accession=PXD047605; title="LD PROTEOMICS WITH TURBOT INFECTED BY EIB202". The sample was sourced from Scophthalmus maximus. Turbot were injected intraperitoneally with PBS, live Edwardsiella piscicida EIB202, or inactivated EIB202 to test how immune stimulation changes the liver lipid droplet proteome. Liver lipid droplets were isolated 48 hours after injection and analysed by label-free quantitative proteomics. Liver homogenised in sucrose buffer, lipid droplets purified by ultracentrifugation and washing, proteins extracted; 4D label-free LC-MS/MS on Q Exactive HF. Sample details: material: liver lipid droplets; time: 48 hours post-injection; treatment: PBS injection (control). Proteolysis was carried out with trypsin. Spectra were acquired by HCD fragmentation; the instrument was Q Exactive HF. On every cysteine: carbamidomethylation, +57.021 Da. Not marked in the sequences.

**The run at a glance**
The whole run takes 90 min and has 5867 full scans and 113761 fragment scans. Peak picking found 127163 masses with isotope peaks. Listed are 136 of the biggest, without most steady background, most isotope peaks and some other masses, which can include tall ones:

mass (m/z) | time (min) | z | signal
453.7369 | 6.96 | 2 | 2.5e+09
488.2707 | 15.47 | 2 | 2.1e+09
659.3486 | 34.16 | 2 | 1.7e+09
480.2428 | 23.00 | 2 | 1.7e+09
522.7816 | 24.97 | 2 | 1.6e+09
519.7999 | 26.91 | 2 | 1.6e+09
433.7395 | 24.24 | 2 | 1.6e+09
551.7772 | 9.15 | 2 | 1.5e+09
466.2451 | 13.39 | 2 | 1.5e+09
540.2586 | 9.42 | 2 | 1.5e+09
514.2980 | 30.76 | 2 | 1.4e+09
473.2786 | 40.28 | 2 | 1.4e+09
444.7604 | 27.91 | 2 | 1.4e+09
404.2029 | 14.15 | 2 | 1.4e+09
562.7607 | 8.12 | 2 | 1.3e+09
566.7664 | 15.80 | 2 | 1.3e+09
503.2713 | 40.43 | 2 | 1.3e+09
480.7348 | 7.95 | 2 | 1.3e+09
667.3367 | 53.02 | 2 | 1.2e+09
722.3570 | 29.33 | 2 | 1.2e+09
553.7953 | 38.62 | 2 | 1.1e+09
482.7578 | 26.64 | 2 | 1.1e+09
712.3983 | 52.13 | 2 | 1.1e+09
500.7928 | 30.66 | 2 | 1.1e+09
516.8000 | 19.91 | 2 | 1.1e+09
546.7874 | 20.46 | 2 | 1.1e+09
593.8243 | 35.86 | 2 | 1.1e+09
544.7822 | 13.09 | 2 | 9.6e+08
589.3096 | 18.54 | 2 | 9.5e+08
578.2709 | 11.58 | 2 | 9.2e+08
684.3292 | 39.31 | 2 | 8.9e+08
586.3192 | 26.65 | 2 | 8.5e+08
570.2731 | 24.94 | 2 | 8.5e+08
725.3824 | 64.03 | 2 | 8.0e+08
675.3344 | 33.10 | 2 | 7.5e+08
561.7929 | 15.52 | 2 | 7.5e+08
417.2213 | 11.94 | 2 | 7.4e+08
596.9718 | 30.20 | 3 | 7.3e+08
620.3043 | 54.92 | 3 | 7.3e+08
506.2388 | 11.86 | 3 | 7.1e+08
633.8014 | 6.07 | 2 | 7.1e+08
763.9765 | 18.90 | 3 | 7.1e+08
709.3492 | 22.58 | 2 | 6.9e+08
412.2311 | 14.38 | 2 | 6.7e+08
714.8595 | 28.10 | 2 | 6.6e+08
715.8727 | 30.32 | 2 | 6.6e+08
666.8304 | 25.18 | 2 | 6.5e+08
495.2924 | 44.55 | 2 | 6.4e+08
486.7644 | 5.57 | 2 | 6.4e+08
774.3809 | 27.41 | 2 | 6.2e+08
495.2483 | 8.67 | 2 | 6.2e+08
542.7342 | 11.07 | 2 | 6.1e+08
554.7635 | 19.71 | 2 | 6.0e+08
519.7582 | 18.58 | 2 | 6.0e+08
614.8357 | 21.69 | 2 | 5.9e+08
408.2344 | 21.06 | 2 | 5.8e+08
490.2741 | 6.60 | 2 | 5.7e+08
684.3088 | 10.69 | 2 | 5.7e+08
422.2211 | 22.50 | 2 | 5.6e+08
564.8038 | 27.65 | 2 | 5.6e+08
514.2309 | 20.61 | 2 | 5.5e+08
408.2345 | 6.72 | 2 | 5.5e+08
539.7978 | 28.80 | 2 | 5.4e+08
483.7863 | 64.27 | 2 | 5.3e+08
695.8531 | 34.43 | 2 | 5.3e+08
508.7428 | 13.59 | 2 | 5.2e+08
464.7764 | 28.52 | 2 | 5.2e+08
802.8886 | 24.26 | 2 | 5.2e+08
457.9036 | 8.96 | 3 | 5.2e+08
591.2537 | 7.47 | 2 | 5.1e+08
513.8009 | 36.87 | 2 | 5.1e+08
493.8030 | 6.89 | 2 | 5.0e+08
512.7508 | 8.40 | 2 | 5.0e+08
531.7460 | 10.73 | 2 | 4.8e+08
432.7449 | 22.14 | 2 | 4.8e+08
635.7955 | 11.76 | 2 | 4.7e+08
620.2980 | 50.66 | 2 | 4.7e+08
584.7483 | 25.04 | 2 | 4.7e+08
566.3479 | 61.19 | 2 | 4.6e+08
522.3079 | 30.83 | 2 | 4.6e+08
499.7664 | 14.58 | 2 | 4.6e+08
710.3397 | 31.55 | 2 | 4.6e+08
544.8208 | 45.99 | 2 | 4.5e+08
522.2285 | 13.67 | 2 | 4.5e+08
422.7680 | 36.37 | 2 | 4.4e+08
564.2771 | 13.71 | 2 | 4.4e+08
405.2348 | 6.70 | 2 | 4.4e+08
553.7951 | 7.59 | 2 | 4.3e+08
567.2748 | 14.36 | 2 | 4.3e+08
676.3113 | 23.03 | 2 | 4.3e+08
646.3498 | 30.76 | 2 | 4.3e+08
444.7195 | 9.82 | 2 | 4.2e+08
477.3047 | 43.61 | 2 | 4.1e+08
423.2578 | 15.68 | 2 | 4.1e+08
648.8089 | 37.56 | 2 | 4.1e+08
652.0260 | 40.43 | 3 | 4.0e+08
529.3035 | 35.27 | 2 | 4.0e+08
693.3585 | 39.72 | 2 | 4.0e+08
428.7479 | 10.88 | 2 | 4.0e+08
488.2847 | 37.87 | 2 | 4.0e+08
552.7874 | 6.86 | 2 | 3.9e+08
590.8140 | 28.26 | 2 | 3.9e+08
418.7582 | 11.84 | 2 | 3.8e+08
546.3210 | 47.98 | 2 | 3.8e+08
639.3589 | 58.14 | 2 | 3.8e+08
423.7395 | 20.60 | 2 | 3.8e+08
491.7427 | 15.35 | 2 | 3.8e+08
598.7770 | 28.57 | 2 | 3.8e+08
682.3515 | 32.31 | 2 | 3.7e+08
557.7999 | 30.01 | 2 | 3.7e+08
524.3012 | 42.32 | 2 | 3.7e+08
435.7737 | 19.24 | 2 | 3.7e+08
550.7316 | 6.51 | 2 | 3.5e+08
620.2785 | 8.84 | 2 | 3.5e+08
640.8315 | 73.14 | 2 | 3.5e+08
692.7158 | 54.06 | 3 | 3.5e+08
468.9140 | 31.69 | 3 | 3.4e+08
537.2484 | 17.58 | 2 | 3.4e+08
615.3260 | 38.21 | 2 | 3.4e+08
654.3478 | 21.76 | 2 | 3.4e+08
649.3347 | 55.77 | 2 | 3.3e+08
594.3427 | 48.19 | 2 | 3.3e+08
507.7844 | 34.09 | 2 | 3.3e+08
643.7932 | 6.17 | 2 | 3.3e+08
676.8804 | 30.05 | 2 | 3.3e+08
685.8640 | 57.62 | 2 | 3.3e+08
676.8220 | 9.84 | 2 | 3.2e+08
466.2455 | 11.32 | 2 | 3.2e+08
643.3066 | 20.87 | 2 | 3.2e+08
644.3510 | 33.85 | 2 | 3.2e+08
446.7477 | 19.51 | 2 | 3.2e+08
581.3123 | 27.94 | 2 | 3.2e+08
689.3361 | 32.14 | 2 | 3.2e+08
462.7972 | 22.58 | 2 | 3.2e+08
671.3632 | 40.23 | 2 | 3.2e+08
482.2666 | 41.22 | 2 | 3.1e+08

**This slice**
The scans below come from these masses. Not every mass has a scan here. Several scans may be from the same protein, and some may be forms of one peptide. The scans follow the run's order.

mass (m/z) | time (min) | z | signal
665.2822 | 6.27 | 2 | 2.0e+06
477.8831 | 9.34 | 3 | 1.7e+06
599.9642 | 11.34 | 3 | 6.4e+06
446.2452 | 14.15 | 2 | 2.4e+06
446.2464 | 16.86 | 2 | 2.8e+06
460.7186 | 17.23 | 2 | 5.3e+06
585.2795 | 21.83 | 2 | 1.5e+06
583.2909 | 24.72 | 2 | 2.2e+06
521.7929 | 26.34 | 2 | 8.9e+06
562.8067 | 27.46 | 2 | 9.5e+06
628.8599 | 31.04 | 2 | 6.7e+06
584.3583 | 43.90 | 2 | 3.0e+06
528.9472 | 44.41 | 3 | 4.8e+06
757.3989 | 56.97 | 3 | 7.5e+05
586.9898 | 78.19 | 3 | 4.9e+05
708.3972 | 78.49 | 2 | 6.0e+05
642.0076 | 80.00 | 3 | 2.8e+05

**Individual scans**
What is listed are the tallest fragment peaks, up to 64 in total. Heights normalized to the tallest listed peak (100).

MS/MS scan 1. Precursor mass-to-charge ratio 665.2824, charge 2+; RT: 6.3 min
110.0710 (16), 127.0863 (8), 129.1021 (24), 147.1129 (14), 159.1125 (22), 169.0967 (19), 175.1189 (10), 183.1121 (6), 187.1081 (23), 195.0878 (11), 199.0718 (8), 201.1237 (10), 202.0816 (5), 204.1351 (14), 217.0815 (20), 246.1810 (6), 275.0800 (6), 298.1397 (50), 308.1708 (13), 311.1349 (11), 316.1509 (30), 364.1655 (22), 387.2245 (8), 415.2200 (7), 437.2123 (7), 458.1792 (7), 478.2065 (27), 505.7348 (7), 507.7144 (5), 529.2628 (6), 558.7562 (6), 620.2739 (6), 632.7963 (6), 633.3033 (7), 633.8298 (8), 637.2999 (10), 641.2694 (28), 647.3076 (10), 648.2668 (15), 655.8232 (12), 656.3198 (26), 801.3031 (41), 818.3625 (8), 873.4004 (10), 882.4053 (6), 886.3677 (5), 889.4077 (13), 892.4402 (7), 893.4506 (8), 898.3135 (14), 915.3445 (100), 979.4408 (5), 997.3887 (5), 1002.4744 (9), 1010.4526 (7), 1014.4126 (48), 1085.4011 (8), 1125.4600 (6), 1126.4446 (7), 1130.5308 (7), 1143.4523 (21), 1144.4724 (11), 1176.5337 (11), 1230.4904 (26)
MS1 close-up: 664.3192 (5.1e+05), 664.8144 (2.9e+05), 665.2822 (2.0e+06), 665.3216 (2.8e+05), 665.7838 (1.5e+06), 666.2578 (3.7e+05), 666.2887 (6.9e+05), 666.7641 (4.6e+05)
Fragment annotation: 147.1129 (y1 +K), 204.1351 (y2 +G), 364.1655 (y3 +C), 478.2065 (y4 +N), 641.2694 (y5 +Y), 801.3031 (y6 +C), 915.3445 (y7 +N), 458.1792 (y7(2+)), 1014.4126 (y8 +V), 507.7144 (y8(2+)), 1143.4523 (y9 +E), 1230.4904 (y10 +S), 187.1081 (b2 +VS), 316.1509 (b3 +E), 415.2200 (b4 +V), 529.2628 (b5 +N), 1126.4446 (b9), 129.1021 (y1-H2O), 898.3135 (y7-NH3), 997.3887 (y8-NH3), 1125.4600 (y9-H2O), 169.0967 (b2-H2O), 298.1397 (b3-H2O), 159.1125 (a2), 387.2245 (a4), 199.0718 (internal SE-H2O), 217.0815 (internal SE), 275.0800 (internal NC)
ID: VSEVNCYNCGK [99%]
From: CCHC-type domain-containing protein (F2P81_012420, A0A6A4SXA4)

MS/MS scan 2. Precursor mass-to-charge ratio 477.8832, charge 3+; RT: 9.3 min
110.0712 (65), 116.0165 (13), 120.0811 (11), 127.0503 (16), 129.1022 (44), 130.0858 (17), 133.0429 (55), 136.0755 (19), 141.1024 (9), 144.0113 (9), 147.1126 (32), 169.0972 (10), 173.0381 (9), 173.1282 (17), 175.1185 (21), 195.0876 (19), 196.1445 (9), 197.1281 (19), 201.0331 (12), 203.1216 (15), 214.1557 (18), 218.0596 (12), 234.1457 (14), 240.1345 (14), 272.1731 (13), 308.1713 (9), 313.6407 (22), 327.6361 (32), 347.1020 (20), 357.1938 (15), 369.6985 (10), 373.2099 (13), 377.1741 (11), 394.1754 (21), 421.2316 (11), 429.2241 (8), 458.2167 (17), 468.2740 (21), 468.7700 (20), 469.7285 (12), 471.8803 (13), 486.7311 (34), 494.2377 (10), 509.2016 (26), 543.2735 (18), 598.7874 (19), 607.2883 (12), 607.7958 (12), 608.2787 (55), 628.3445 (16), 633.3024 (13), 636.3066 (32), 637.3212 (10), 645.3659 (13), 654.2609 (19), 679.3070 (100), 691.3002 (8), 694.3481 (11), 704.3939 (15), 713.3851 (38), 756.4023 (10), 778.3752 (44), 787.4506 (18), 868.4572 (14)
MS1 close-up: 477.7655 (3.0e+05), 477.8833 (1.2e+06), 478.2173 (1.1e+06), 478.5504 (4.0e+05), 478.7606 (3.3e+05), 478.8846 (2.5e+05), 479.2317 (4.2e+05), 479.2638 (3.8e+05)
Fragment annotation: 147.1126 (y1 +K), 234.1457 (y2 +S), 394.1754 (y3 +C), 509.2016 (y4 +D), 679.3070 (y6 +AV), 778.3752 (y7 +V), 458.2167 (y8(2+) +H), 486.7311 (y9(2+) +G), 543.2735 (y10(2+) +I), 607.7958 (y11(2+) +E), 636.3066 (y12(2+) +G), 218.0596 (b2 +CG), 347.1020 (b3 +E), 654.2609 (b6 +IGH), 327.6361 (b6(2+)), 377.1741 (b7(2+) +V), 129.1022 (y1-H2O), 130.0858 (y1-NH3), 598.7874 (y11-H2O(2+)), 133.0429 (a1), 471.8803 (p-H2O(3+)), 195.0876 (internal GH), 308.1713 (internal IGH), 110.0712 (immonium H)
ID: CGEIGHVAVDCSK [99%]
From: CCHC-type domain-containing protein (F2P81_012420, A0A6A4SXA4)

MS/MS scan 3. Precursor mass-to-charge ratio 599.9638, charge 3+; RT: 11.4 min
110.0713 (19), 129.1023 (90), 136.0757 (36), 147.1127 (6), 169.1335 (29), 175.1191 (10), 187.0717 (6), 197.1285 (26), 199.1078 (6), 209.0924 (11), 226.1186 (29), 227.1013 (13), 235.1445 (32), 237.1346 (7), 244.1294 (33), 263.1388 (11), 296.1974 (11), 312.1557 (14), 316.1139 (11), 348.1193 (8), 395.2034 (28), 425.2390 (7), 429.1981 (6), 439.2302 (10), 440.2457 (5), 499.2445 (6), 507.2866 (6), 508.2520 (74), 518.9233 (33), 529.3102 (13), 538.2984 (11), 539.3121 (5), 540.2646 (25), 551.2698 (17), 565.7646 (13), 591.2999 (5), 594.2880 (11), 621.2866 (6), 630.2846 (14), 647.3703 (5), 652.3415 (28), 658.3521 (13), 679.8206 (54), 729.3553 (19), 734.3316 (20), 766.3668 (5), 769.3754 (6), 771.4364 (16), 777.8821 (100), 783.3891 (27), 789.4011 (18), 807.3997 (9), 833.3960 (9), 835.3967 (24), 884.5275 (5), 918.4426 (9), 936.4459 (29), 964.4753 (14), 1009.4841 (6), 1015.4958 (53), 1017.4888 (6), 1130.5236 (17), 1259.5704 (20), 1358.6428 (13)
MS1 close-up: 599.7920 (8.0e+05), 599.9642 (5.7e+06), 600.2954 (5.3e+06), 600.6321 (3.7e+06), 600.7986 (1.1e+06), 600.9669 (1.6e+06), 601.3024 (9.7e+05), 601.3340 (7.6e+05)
Fragment annotation: 175.1191 (y1 +R), 439.2302 (y3 +YT), 538.2984 (y4 +V), 652.3415 (y5 +N), 789.4011 (y6 +H), 395.2034 (y6(2+)), 918.4426 (y7 +E), 1015.4958 (y8 +P), 508.2520 (y8(2+)), 1130.5236 (y9 +D), 565.7646 (y9(2+)), 1259.5704 (y10 +E), 630.2846 (y10(2+)), 1358.6428 (y11 +V), 679.8206 (y11(2+)), 729.3553 (y12(2+) +V), 777.8821 (y13(2+) +P), 518.9233 (y13(3+)), 835.3967 (y14(2+) +D), 244.1294 (b2 +KD), 440.2457 (b4 +PV), 783.3891 (b7 +VED), 1009.4841 (b9 +PE), 499.2445 (y8-H2O(2+)), 621.2866 (y10-H2O(2+)), 769.3754 (y13-NH3(2+)), 226.1186 (b2-H2O), 227.1013 (b2-NH3), 766.3668 (b7-NH3), 594.2880 (p-NH3(3+)), 169.1335 (internal PV-CO), 197.1285 (internal PV), 235.1445 (internal VY-CO), 263.1388 (internal VY), 296.1974 (internal PVV), 312.1557 (internal DPV), 425.2390 (internal PVVE), 540.2646 (internal PVVED), 110.0713 (immonium H), 136.0757 (immonium Y)
ID: KDPVVEDPEHNVYTR [99%]
From: 5'-AMP-activated protein kinase subunit gamma-1 (SMAX5B_014217, A0A2U9BGR3)

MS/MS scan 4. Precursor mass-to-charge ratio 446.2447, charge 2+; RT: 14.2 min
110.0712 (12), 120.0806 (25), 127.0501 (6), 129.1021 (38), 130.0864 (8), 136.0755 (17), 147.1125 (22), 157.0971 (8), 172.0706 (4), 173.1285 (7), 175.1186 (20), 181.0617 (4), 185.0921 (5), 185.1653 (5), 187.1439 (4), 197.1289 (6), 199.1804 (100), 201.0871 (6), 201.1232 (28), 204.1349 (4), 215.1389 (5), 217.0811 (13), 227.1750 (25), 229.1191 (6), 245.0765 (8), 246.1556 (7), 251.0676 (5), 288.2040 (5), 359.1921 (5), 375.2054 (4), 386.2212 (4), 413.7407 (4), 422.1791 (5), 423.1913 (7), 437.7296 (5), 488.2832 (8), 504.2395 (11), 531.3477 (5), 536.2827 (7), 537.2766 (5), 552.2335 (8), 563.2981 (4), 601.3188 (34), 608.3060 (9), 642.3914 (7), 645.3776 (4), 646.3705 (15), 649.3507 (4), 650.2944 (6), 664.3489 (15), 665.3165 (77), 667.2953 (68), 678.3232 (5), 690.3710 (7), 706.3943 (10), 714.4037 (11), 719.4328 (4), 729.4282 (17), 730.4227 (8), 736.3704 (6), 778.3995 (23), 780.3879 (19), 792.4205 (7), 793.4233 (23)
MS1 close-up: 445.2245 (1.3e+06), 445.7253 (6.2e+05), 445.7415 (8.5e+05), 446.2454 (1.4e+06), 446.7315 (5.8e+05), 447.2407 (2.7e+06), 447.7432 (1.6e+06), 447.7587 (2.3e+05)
Fragment annotation: 147.1125 (y1 +K), 423.1913 (y3 +M[+15.9949]E), 552.2335 (y4 +E), 665.3165 (y5 +L), 778.3995 (y6 +I), 227.1750 (b2 +II), 129.1021 (y1-H2O), 130.0864 (y1-NH3), 359.1921 (y3-CH4SO), 601.3188 (y5-CH4SO), 714.4037 (y6-CH4SO), 199.1804 (a2), 437.7296 (p-NH3(2+))
ID: IILEM[+15.9949]EK [65%]; else LLIEM[+15.9949]EK [30%]
The sequence fits with Ile and with Leu.
From: 5'-AMP-activated protein kinase subunit gamma-1 (SMAX5B_014217, A0A2U9BGR3)

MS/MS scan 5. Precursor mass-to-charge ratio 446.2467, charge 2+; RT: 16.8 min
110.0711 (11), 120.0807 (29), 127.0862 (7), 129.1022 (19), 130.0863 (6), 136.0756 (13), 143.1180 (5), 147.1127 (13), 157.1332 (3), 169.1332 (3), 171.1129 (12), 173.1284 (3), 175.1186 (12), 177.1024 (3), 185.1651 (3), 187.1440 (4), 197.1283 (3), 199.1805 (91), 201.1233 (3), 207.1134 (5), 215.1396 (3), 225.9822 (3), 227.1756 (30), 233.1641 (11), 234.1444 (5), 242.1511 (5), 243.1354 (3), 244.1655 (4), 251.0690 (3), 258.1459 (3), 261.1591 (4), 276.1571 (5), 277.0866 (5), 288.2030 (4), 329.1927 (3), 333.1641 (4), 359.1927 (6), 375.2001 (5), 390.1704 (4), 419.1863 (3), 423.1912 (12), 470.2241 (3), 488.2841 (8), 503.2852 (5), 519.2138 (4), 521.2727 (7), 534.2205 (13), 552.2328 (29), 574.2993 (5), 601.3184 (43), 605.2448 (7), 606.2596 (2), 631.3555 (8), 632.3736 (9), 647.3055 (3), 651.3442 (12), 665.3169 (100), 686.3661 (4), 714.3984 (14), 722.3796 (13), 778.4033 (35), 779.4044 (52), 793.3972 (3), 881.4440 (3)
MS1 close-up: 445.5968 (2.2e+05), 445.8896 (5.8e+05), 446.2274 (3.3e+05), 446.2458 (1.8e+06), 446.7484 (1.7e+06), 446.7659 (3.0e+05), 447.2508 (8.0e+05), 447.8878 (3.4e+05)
Fragment annotation: 147.1127 (y1 +K), 276.1571 (y2 +E), 423.1912 (y3 +M[+15.9949]), 552.2328 (y4 +E), 665.3169 (y5 +L), 333.1641 (y5(2+)), 778.4033 (y6 +I), 227.1756 (b2 +II), 129.1022 (y1-H2O), 130.0863 (y1-NH3), 258.1459 (y2-H2O), 359.1927 (y3-CH4SO), 534.2205 (y4-H2O), 601.3184 (y5-CH4SO), 647.3055 (y5-H2O), 199.1805 (a2), 215.1396 (internal LE-CO), 243.1354 (internal LE), 277.0866 (internal EM[+15.9949]), 390.1704 (internal LEM[+15.9949]), 519.2138 (internal LEM[+15.9949]E)
ID: IILEM[+15.9949]EK [65%]; else LLIEM[+15.9949]EK [30%]
The sequence fits with Ile and with Leu.
From: 5'-AMP-activated protein kinase subunit gamma-1 (SMAX5B_014217, A0A2U9BGR3)

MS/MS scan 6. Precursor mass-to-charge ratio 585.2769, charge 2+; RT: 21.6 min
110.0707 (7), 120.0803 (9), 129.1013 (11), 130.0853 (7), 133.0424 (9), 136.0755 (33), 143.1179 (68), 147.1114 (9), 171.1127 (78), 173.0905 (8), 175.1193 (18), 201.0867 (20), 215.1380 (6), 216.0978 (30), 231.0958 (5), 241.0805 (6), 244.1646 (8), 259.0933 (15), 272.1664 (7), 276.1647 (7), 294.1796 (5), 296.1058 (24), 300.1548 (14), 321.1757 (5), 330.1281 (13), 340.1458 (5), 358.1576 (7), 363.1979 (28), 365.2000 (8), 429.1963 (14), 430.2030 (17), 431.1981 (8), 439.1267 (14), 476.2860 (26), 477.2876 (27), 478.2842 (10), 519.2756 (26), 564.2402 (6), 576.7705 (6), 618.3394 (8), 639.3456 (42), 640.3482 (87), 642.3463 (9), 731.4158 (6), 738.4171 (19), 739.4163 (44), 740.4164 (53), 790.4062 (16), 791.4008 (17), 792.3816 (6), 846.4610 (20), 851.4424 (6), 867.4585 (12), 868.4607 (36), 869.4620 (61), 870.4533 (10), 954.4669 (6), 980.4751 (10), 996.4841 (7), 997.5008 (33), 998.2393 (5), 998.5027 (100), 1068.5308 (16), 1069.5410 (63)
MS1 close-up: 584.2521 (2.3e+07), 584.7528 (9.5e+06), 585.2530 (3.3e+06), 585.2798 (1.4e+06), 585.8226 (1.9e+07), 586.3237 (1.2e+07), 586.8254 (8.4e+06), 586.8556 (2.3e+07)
Fragment annotation: 147.1114 (y1 +K), 321.1757 (y3 +SS), 519.2756 (y5 +PT), 618.3394 (y6 +V), 731.4158 (y7 +L), 846.4610 (y8 +D), 439.1267 (b3 +CYD), 129.1013 (y1-H2O), 130.0853 (y1-NH3), 133.0424 (a1), 296.1058 (a2), 576.7705 (p-NH3(2+)), 136.0755 (immonium Y)
ID: CYDLVPTSSK [75%]; else CYDIVPTSSK [15%]
The sequence fits with Ile and with Leu.
From: 5'-AMP-activated protein kinase subunit gamma-1 (SMAX5B_014217, A0A2U9BGR3)
Further peaks fit a co-eluting peptide: VAEEVYLSTR (2+), giving 171.1127 (b2), 175.1193 (y1), 276.1647 (y2), 300.1548 (b3), 363.1979 (y3), 429.1963 (b4), 639.3456 (y5), 738.4171 (y6), 867.4585 (y7)

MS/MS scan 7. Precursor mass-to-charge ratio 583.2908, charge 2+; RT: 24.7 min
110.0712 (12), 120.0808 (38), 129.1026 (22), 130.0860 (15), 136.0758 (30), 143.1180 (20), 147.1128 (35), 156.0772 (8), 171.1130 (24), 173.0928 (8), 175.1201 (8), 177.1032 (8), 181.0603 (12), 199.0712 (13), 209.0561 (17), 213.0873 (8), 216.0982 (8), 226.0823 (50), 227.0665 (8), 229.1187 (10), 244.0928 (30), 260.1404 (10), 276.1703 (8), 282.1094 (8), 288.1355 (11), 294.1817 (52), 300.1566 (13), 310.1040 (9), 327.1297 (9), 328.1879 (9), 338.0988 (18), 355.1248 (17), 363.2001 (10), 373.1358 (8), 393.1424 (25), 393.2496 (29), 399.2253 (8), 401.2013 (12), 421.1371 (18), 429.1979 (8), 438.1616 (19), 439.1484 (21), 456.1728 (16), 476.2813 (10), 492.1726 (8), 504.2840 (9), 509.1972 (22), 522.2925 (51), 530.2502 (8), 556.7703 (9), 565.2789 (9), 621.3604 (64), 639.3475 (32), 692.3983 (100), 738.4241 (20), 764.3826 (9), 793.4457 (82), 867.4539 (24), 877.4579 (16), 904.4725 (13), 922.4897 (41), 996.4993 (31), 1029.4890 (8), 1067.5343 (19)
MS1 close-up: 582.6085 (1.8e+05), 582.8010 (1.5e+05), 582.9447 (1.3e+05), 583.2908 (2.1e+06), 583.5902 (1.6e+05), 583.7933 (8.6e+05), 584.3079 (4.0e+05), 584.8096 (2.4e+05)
Fragment annotation: 147.1128 (y1 +K), 294.1817 (y2 +F), 393.2496 (y3 +V), 522.2925 (y4 +E), 621.3604 (y5 +V), 692.3983 (y6 +A), 793.4457 (y7 +T), 922.4897 (y8 +E), 244.0928 (b2 +EN), 373.1358 (b3 +E), 129.1026 (y1-H2O), 130.0860 (y1-NH3), 276.1703 (y2-H2O), 504.2840 (y4-H2O), 904.4725 (y8-H2O), 226.0823 (b2-H2O), 227.0665 (b2-NH3), 355.1248 (b3-H2O), 456.1728 (b4-H2O), 216.0982 (a2), 173.0928 (internal TA), 229.1187 (internal VE), 328.1879 (internal VEV), 399.2253 (internal AVEV), 401.2013 (internal ETAV), 120.0808 (immonium F)
ID: ENETAVEVFK [99%]
From: 5'-AMP-activated protein kinase subunit gamma-1 (SMAX5B_014217, A0A2U9BGR3)
Further peaks fit a co-eluting peptide: VAEEVYLSTR (2+), giving 171.1130 (b2), 175.1201 (y1), 300.1566 (b3), 363.2001 (y3), 429.1979 (b4), 476.2813 (y4), 639.3475 (y5), 867.4539 (y7), 996.4993 (y8), 1067.5343 (y9)

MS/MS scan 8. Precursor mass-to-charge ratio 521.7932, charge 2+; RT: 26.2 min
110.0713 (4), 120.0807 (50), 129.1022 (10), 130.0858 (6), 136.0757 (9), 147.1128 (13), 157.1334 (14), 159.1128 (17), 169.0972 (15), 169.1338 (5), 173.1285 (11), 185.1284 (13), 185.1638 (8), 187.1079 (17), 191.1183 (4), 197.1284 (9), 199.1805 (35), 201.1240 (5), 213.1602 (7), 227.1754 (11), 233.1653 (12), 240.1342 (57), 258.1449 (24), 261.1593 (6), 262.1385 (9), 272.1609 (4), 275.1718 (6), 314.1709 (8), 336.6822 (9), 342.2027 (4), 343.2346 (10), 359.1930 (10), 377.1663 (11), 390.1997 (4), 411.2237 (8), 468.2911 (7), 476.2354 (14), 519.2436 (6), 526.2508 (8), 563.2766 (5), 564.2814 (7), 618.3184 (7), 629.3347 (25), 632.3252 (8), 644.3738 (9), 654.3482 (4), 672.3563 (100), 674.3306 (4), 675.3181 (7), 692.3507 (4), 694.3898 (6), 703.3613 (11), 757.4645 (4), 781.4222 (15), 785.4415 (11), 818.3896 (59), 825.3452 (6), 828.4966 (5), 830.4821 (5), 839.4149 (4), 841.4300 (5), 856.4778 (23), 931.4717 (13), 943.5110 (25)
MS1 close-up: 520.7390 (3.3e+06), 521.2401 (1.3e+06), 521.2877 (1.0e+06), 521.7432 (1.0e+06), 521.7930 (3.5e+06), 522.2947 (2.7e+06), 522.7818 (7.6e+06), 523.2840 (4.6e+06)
Fragment annotation: 147.1128 (y1 +K), 262.1385 (y2 +D), 377.1663 (y3 +D), 476.2354 (y4 +V), 672.3563 (y6 +PV), 336.6822 (y6(2+)), 785.4415 (y7 +L), 856.4778 (y8 +A), 943.5110 (y9 +S), 187.1079 (b2 +VS), 258.1449 (b3 +A), 129.1022 (y1-H2O), 130.0858 (y1-NH3), 654.3482 (y6-H2O), 169.0972 (b2-H2O), 240.1342 (b3-H2O), 159.1128 (a2), 157.1334 (internal AL-CO), 169.1338 (internal PV-CO), 185.1284 (internal AL), 197.1284 (internal PV), 272.1609 (internal SAL), 314.1709 (internal VVD), 411.2237 (internal PVVD), 526.2508 (internal PVVDD)
ID: VSALPVVDDK [99%]
From: 5'-AMP-activated protein kinase subunit gamma-1 (SMAX5B_014217, A0A2U9BGR3)
Further peaks fit a co-eluting peptide: LLDALEDQK (2+), giving 227.1754 (b2), 275.1718 (y2), 342.2027 (b3), 390.1997 (y3), 519.2436 (y4), 632.3252 (y5), 703.3613 (y6), 818.3896 (y7), 931.4717 (y8)

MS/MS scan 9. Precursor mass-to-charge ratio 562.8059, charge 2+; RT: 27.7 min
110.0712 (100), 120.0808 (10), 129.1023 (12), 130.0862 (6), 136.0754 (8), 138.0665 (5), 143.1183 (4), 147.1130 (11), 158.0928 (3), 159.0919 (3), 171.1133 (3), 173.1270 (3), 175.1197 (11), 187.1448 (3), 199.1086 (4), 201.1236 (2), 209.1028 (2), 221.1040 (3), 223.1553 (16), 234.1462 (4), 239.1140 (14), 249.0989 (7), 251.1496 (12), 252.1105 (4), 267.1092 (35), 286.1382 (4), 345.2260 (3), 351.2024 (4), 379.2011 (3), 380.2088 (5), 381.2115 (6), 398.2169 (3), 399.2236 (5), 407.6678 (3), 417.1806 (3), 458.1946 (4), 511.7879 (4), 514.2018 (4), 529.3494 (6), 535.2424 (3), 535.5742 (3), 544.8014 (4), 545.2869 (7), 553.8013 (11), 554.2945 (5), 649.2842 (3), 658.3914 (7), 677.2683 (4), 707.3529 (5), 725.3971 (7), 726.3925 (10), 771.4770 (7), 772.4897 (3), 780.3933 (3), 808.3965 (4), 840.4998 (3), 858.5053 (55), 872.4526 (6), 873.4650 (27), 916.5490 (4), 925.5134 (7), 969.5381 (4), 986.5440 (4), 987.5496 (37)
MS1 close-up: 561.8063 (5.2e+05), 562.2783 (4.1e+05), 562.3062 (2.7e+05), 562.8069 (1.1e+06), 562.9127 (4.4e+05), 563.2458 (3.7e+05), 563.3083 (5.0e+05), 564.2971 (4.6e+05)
Fragment annotation: 175.1197 (y1 +R), 345.2260 (y3 +IG), 529.3494 (y5 +AI), 658.3914 (y6 +E), 771.4770 (y7 +L), 858.5053 (y8 +S), 987.5496 (y9 +E), 267.1092 (b2 +HE), 780.3933 (b7), 158.0928 (y1-NH3), 840.4998 (y8-H2O), 969.5381 (y9-H2O), 249.0989 (b2-H2O), 239.1140 (a2), 553.8013 (p-H2O(2+)), 554.2945 (p-NH3(2+)), 143.1183 (internal IG-CO), 171.1133 (internal IG), 201.1236 (internal SL), 110.0712 (immonium H)
ID: HESLEAIIGR [99%]
From: 5'-AMP-activated protein kinase subunit gamma-1 (SMAX5B_014217, A0A2U9BGR3)

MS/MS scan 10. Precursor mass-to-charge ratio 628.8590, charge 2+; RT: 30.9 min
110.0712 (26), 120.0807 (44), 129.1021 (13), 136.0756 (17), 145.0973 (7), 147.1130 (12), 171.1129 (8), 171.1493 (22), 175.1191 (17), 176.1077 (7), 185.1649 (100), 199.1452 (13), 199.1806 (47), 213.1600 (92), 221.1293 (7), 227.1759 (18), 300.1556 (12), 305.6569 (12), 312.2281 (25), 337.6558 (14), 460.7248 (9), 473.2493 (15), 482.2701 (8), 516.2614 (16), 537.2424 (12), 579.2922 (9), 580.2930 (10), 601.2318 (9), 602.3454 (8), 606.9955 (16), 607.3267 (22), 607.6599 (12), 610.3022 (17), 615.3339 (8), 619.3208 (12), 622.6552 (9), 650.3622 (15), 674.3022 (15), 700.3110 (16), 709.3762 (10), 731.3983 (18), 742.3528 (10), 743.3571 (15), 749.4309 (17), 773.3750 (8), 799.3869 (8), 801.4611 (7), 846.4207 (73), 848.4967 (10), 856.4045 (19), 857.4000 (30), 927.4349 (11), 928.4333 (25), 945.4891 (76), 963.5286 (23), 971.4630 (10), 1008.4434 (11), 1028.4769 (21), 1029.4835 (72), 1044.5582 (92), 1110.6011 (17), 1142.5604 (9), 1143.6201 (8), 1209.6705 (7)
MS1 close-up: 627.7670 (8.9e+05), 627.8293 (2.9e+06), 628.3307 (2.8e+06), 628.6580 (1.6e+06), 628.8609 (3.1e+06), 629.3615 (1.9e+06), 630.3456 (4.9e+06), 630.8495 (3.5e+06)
Fragment annotation: 147.1130 (y1 +K), 602.3454 (y5), 731.3983 (y6 +E), 846.4207 (y7 +D), 945.4891 (y8 +V), 473.2493 (y8(2+)), 1044.5582 (y9 +V), 1143.6201 (y10 +V), 213.1600 (b2 +LV), 312.2281 (b3 +V), 1110.6011 (b10), 129.1021 (y1-H2O), 185.1649 (a2)
ID: LVVVDEQEVVK [99%]
From: 5'-AMP-activated protein kinase subunit gamma-1 (SMAX5B_014217, A0A2U9BGR3)
Further peaks fit a co-eluting peptide: LLTANYEFQR (2+), giving 175.1191 (y1), 227.1759 (b2), 579.2922 (y4), 742.3528 (y5), 927.4349 (y7), 1028.4769 (y8)

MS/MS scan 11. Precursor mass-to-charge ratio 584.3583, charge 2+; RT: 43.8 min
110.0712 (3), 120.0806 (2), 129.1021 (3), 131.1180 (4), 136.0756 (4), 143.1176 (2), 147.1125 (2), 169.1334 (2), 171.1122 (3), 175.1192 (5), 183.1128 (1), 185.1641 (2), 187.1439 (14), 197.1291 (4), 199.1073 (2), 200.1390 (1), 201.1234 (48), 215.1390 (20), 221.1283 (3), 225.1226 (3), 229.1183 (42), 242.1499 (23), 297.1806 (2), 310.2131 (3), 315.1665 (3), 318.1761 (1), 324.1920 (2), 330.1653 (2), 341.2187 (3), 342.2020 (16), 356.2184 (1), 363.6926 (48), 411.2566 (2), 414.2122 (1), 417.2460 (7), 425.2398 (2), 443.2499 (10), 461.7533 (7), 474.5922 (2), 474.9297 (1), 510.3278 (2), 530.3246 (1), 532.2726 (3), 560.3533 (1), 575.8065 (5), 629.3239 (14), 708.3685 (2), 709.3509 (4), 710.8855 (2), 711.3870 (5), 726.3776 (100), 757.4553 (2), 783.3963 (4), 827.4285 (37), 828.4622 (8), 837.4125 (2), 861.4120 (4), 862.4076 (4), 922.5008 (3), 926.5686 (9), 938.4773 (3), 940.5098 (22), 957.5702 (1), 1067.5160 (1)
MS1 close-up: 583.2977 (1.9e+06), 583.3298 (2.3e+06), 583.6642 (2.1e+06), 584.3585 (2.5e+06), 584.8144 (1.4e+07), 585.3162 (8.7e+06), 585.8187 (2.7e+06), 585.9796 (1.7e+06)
Fragment annotation: 147.1125 (y1 +K), 318.1761 (y3 +GN), 417.2460 (y4 +V), 530.3246 (y5 +L), 926.5686 (y9), 242.1499 (b2 +IQ), 341.2187 (b3 +V), 129.1021 (y1-H2O), 225.1226 (b2-NH3), 324.1920 (b3-NH3)
ID: IQVPTVLVGNK [90%]
From: 5'-AMP-activated protein kinase subunit gamma-1 (SMAX5B_014217, A0A2U9BGR3)
Further peaks fit a co-eluting peptide: DILTPPDLER (2+), giving 175.1192 (y1), 229.1183 (b2), 342.2020 (b3), 443.2499 (b4), 532.2726 (y4), 629.3239 (y5), 726.3776 (y6), 827.4285 (y7), 940.5098 (y8)

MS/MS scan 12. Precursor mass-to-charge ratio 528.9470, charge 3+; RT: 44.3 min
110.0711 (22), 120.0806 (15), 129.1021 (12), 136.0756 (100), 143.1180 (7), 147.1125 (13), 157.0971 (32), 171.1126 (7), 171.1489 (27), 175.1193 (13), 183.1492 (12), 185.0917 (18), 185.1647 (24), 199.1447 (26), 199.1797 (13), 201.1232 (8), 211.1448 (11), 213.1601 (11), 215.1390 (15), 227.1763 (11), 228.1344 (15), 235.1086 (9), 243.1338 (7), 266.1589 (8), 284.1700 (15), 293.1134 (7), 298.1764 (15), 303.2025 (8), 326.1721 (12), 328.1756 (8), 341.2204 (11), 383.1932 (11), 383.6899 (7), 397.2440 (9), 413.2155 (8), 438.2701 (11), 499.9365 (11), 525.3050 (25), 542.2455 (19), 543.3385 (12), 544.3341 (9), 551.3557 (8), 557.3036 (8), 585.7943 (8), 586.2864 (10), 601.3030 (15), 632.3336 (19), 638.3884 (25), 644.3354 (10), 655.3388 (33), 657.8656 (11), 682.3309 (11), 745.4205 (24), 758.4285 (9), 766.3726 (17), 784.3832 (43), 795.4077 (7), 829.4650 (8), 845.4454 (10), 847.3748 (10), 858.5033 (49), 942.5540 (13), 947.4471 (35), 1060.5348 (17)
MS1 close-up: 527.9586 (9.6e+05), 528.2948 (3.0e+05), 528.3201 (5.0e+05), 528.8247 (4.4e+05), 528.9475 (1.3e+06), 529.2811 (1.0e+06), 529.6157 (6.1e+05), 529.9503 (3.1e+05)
Fragment annotation: 147.1125 (y1 +K), 284.1700 (y2 +H), 413.2155 (y3 +E), 655.3388 (y5 +LE), 328.1756 (y5(2+)), 784.3832 (y6 +E), 947.4471 (y7 +Y), 1060.5348 (y8 +I), 644.3354 (y10(2+) +VQ), 499.9365 (y12(3+) +PL), 185.0917 (b2 +SP), 298.1764 (b3 +L), 397.2440 (b4 +V), 525.3050 (b5 +Q), 638.3884 (b6 +I), 129.1021 (y1-H2O), 266.1589 (y2-H2O), 766.3726 (y6-H2O), 383.6899 (y6-H2O(2+)), 585.7943 (y9-H2O(2+)), 586.2864 (y9-NH3(2+)), 157.0971 (a2), 183.1492 (internal PL-CO), 185.1647 (internal LV-CO), 211.1448 (internal PL), 213.1601 (internal LV), 215.1390 (internal EL-CO), 228.1344 (internal VQ), 243.1338 (internal EL), 293.1134 (internal YE), 341.2204 (internal LVQ), 438.2701 (internal PLVQ), 551.3557 (internal PLVQI), 110.0711 (immonium H), 136.0756 (immonium Y)
ID: SPLVQIYELEEHK [99%]
From: 5'-AMP-activated protein kinase subunit gamma-1 (SMAX5B_014217, A0A2U9BGR3)

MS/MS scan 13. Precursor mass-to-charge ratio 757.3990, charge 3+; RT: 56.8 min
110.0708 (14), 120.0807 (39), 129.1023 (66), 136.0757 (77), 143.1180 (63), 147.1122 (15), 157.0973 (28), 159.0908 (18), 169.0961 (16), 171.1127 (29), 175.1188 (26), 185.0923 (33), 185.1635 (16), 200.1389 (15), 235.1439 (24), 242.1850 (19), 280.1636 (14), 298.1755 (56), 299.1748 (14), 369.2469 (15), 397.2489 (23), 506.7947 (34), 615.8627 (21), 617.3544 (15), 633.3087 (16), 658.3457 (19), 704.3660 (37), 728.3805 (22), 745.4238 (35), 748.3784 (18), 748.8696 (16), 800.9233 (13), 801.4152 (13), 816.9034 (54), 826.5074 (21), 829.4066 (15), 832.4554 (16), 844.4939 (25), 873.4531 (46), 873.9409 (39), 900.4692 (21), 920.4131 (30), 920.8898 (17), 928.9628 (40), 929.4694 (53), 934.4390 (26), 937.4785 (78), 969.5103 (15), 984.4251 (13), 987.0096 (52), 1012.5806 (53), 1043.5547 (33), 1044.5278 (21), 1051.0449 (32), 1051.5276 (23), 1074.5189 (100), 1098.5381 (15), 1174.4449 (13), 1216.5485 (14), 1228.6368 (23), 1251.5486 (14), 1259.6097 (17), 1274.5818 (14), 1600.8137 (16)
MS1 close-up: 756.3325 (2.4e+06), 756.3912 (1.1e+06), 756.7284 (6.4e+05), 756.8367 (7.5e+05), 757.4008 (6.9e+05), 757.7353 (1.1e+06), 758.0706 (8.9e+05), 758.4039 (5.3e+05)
Compared with scan 12, the neutral mass is about 685.36 Da heavier. Recurring here: that scan's b2, b3 and b4. Shifted by that mass, divided by the ion's charge: that scan's y1 to 832.4554 (y6 here), y2 to 969.5103 (y7 here), y10(2+) to 987.0096 (y15(2+) here).
Fragment annotation: 175.1188 (y1 +R), 704.3660 (y5), 832.4554 (y6 +K), 969.5103 (y7 +H), 816.9034 (y12(2+)), 873.4531 (y13(2+) +I), 937.4785 (y14(2+) +Q), 987.0096 (y15(2+) +V), 658.3457 (y15(3+)), 1043.5547 (y16(2+) +L), 185.0923 (b2 +SP), 298.1755 (b3 +L), 397.2489 (b4 +V), 928.9628 (y14-NH3(2+)), 280.1636 (b3-H2O), 157.0973 (a2), 369.2469 (a4), 110.0708 (immonium H), 136.0757 (immonium Y), 159.0908 (immonium W), 929.4694 (y14-NH3(2+) M+1)
ID: SPLVQIYELEEHKIETWR [80%]; else SPLVQIYELEEHKLETWR [20%]
The sequence fits with Ile and with Leu.
From: 5'-AMP-activated protein kinase subunit gamma-1 (SMAX5B_014217, A0A2U9BGR3)

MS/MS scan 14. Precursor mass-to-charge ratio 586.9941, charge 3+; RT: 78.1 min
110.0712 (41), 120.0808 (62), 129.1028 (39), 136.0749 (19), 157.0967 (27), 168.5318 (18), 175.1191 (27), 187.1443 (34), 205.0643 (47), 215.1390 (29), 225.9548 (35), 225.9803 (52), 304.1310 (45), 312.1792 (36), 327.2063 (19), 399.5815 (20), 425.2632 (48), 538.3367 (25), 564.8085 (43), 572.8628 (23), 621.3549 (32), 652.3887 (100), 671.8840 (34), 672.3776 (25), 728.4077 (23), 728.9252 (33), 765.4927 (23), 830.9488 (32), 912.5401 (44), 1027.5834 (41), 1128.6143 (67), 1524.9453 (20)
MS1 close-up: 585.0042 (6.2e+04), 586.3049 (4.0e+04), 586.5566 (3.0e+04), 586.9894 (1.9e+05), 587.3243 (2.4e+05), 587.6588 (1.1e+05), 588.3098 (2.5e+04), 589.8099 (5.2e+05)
Fragment annotation: 175.1191 (y1 +R), 312.1792 (y2 +H), 425.2632 (y3 +L), 538.3367 (y4 +I), 652.3887 (y5 +N), 912.5401 (y7 +FI), 1027.5834 (y8 +D), 1128.6143 (y9 +T), 564.8085 (y9(2+)), 621.3549 (y10(2+) +I), 671.8840 (y11(2+) +T), 728.4077 (y12(2+) +L), 157.0967 (b2 +VG), 304.1310 (b3 +M[+15.9949]), 129.1028 (a2), 187.1443 (internal LT-CO), 205.0643 (internal GM[+15.9949]), 215.1390 (internal LT), 110.0712 (immonium H), 120.0808 (immonium F)
ID: VGM[+15.9949]LTITDFINILHR [99%]
From: 5'-AMP-activated protein kinase subunit gamma-1 (SMAX5B_014217, A0A2U9BGR3)

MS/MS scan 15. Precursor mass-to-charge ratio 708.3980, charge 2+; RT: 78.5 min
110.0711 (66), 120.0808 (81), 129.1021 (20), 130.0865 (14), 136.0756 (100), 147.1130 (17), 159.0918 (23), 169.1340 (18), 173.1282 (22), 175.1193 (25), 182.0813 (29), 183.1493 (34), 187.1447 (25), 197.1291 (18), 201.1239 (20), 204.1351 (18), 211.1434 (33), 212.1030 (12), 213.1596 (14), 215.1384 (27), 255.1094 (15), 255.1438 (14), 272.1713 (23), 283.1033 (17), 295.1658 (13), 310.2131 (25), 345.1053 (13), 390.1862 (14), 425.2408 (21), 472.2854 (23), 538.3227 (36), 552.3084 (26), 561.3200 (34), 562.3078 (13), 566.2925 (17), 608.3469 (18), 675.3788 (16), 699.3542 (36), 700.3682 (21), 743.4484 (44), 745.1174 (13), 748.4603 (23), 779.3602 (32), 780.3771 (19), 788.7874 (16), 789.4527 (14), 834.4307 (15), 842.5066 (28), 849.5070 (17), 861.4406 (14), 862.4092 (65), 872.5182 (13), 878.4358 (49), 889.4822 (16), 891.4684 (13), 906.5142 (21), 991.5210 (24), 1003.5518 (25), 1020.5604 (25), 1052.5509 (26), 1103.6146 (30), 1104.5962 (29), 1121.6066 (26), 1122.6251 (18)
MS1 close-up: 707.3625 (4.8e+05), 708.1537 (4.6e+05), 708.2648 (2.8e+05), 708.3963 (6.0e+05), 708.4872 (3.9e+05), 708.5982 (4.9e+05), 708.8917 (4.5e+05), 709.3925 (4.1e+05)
Fragment annotation: 182.0813 (y1 +Y), 295.1658 (y2 +L), 211.1434 (b2 +LP), 310.2131 (b3 +V), 538.3227 (b5 +ID), 748.4603 (b7 +PL), 849.5070 (b8 +T), 906.5142 (b9 +G), 1020.5604 (b10 +N), 1121.6066 (b11 +T), 861.4406 (y8-NH3), 1003.5518 (b10-NH3), 1103.6146 (b11-H2O), 1104.5962 (b11-NH3), 183.1493 (a2), 425.2408 (internal PVID), 136.0756 (immonium Y)
ID: LPVIDPLTGNTLY [90%]
From: 5'-AMP-activated protein kinase subunit gamma-1 (SMAX5B_014217, A0A2U9BGR3)

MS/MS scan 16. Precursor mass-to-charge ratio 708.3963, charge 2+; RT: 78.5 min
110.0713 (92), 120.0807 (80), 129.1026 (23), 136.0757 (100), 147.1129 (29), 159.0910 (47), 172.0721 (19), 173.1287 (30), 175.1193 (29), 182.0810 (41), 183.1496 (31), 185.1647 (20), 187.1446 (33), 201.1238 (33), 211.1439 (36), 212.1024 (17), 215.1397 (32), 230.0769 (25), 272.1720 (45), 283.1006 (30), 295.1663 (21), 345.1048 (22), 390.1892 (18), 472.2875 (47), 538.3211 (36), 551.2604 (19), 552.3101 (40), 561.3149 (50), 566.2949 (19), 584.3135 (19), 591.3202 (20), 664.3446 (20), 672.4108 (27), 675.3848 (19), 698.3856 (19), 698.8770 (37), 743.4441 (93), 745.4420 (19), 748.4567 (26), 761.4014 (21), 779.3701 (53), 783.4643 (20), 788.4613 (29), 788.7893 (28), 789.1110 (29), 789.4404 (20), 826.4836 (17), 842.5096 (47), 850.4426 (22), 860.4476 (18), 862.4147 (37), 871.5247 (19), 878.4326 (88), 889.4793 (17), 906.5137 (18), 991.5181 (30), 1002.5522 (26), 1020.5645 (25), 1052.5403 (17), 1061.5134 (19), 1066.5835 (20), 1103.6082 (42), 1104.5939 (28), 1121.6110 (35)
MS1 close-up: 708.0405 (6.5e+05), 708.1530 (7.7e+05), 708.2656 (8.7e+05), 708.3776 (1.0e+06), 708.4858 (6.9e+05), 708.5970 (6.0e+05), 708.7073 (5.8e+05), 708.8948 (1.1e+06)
Same precursor as scan 15 and at about the same time. Recurring here: scan 15's b2, b5, b7, b9, b10, b11, y1 and y2.
Fragment annotation: 182.0810 (y1 +Y), 295.1663 (y2 +L), 211.1439 (b2 +LP), 538.3211 (b5 +VID), 748.4567 (b7 +PL), 906.5137 (b9 +TG), 1020.5645 (b10 +N), 1121.6110 (b11 +T), 860.4476 (y8-H2O), 1002.5522 (b10-H2O), 1103.6082 (b11-H2O), 1104.5939 (b11-NH3), 183.1496 (a2), 136.0757 (immonium Y)
ID: LPVIDPLTGNTLY [99%]
From: 5'-AMP-activated protein kinase subunit gamma-1 (SMAX5B_014217, A0A2U9BGR3)

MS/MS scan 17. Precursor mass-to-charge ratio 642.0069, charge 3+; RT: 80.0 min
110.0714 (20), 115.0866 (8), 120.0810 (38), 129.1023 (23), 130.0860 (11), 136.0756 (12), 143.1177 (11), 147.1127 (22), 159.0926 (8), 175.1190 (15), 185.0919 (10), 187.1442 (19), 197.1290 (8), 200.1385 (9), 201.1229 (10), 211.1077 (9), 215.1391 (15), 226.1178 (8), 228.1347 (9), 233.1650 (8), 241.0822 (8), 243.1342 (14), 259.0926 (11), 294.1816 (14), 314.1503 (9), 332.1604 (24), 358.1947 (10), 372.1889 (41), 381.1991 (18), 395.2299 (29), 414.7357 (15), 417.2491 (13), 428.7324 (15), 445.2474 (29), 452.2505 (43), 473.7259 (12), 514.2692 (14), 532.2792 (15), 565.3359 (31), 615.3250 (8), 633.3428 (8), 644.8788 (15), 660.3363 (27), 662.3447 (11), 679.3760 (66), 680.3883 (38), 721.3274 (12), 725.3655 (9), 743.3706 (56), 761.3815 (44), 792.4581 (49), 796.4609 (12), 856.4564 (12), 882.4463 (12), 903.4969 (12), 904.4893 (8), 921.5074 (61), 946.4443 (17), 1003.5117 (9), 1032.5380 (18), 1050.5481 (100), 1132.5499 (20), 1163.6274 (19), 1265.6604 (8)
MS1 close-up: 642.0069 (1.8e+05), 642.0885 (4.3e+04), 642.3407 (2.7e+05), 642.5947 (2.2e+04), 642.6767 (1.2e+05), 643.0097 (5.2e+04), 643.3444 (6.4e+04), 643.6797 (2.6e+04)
Fragment annotation: 147.1127 (y1 +K), 294.1816 (y2 +F), 395.2299 (y3 +T), 452.2505 (y4 +G), 565.3359 (y5 +I), 679.3760 (y6 +N), 792.4581 (y7 +L), 921.5074 (y8 +E), 1050.5481 (y9 +E), 1163.6274 (y10 +L), 185.0919 (b2 +PS), 332.1604 (b3 +F), 445.2474 (b4 +L), 532.2792 (b5 +S), 660.3363 (b6 +Q), 761.3815 (b7 +T), 1003.5117 (b9 +LE), 1132.5499 (b10 +E), 129.1023 (y1-H2O), 130.0860 (y1-NH3), 662.3447 (y6-NH3), 903.4969 (y8-H2O), 904.4893 (y8-NH3), 1032.5380 (y9-H2O), 314.1503 (b3-H2O), 514.2692 (b5-H2O), 743.3706 (b7-H2O), 856.4564 (b8-H2O), 417.2491 (a4), 187.1442 (internal TL-CO), 197.1290 (internal TL-H2O), 200.1385 (internal LN-CO), 201.1229 (internal LS), 215.1391 (internal TL), 228.1347 (internal LN), 241.0822 (internal EE-H2O), 243.1342 (internal LE), 259.0926 (internal EE), 120.0810 (immonium F)
ID: PSFLSQTLEELNIGTFK [99%]
From: 5'-AMP-activated protein kinase subunit gamma-1 (SMAX5B_014217, A0A2U9BGR3)

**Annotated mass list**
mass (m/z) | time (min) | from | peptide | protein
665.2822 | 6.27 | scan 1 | VSEVNCYNCGK | CCHC-type domain-containing protein (A0A6A4SXA4)
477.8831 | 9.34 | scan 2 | CGEIGHVAVDCSK | CCHC-type domain-containing protein (A0A6A4SXA4)
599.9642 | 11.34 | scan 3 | KDPVVEDPEHNVYTR | 5'-AMP-activated protein kinase subunit gamma-1 (A0A2U9BGR3)
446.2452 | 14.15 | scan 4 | IILEM[+15.9949]EK (I or L uncertain) | 5'-AMP-activated protein kinase subunit gamma-1 (A0A2U9BGR3)
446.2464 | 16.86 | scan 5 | IILEM[+15.9949]EK (I or L uncertain) | 5'-AMP-activated protein kinase subunit gamma-1 (A0A2U9BGR3)
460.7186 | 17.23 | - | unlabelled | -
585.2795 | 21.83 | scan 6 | CYDLVPTSSK (I or L uncertain) | 5'-AMP-activated protein kinase subunit gamma-1 (A0A2U9BGR3)
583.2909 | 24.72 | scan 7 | ENETAVEVFK | 5'-AMP-activated protein kinase subunit gamma-1 (A0A2U9BGR3)
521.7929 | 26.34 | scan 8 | VSALPVVDDK | 5'-AMP-activated protein kinase subunit gamma-1 (A0A2U9BGR3)
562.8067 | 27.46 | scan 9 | HESLEAIIGR | 5'-AMP-activated protein kinase subunit gamma-1 (A0A2U9BGR3)
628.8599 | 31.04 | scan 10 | LVVVDEQEVVK | 5'-AMP-activated protein kinase subunit gamma-1 (A0A2U9BGR3)
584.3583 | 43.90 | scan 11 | IQVPTVLVGNK | 5'-AMP-activated protein kinase subunit gamma-1 (A0A2U9BGR3)
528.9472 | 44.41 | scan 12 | SPLVQIYELEEHK | 5'-AMP-activated protein kinase subunit gamma-1 (A0A2U9BGR3)
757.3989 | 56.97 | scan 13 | SPLVQIYELEEHKIETWR (I or L uncertain) | 5'-AMP-activated protein kinase subunit gamma-1 (A0A2U9BGR3)
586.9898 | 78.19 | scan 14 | VGM[+15.9949]LTITDFINILHR | 5'-AMP-activated protein kinase subunit gamma-1 (A0A2U9BGR3)
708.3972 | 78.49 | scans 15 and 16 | LPVIDPLTGNTLY | 5'-AMP-activated protein kinase subunit gamma-1 (A0A2U9BGR3)
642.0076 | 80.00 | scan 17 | PSFLSQTLEELNIGTFK | 5'-AMP-activated protein kinase subunit gamma-1 (A0A2U9BGR3)

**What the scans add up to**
- Scans 1 and 2: 2 peptides of CCHC-type domain-containing protein (F2P81_012420, A0A6A4SXA4). These scans cover residues 132-155 of its 169 residues.
- Scans 3, 4, 5, 6, 7, 8, 9, 10, 11, 12, 13, 14, 15, 16 and 17: 13 peptides of 5'-AMP-activated protein kinase subunit gamma-1 (SMAX5B_014217, A0A2U9BGR3). These scans cover residues 110-120, 152-161, 163-169, 315-329, 336-345, 381-395, 399-416, 451-463, 484-500, 523-532, 580-589 and 598-608 of its 630 residues.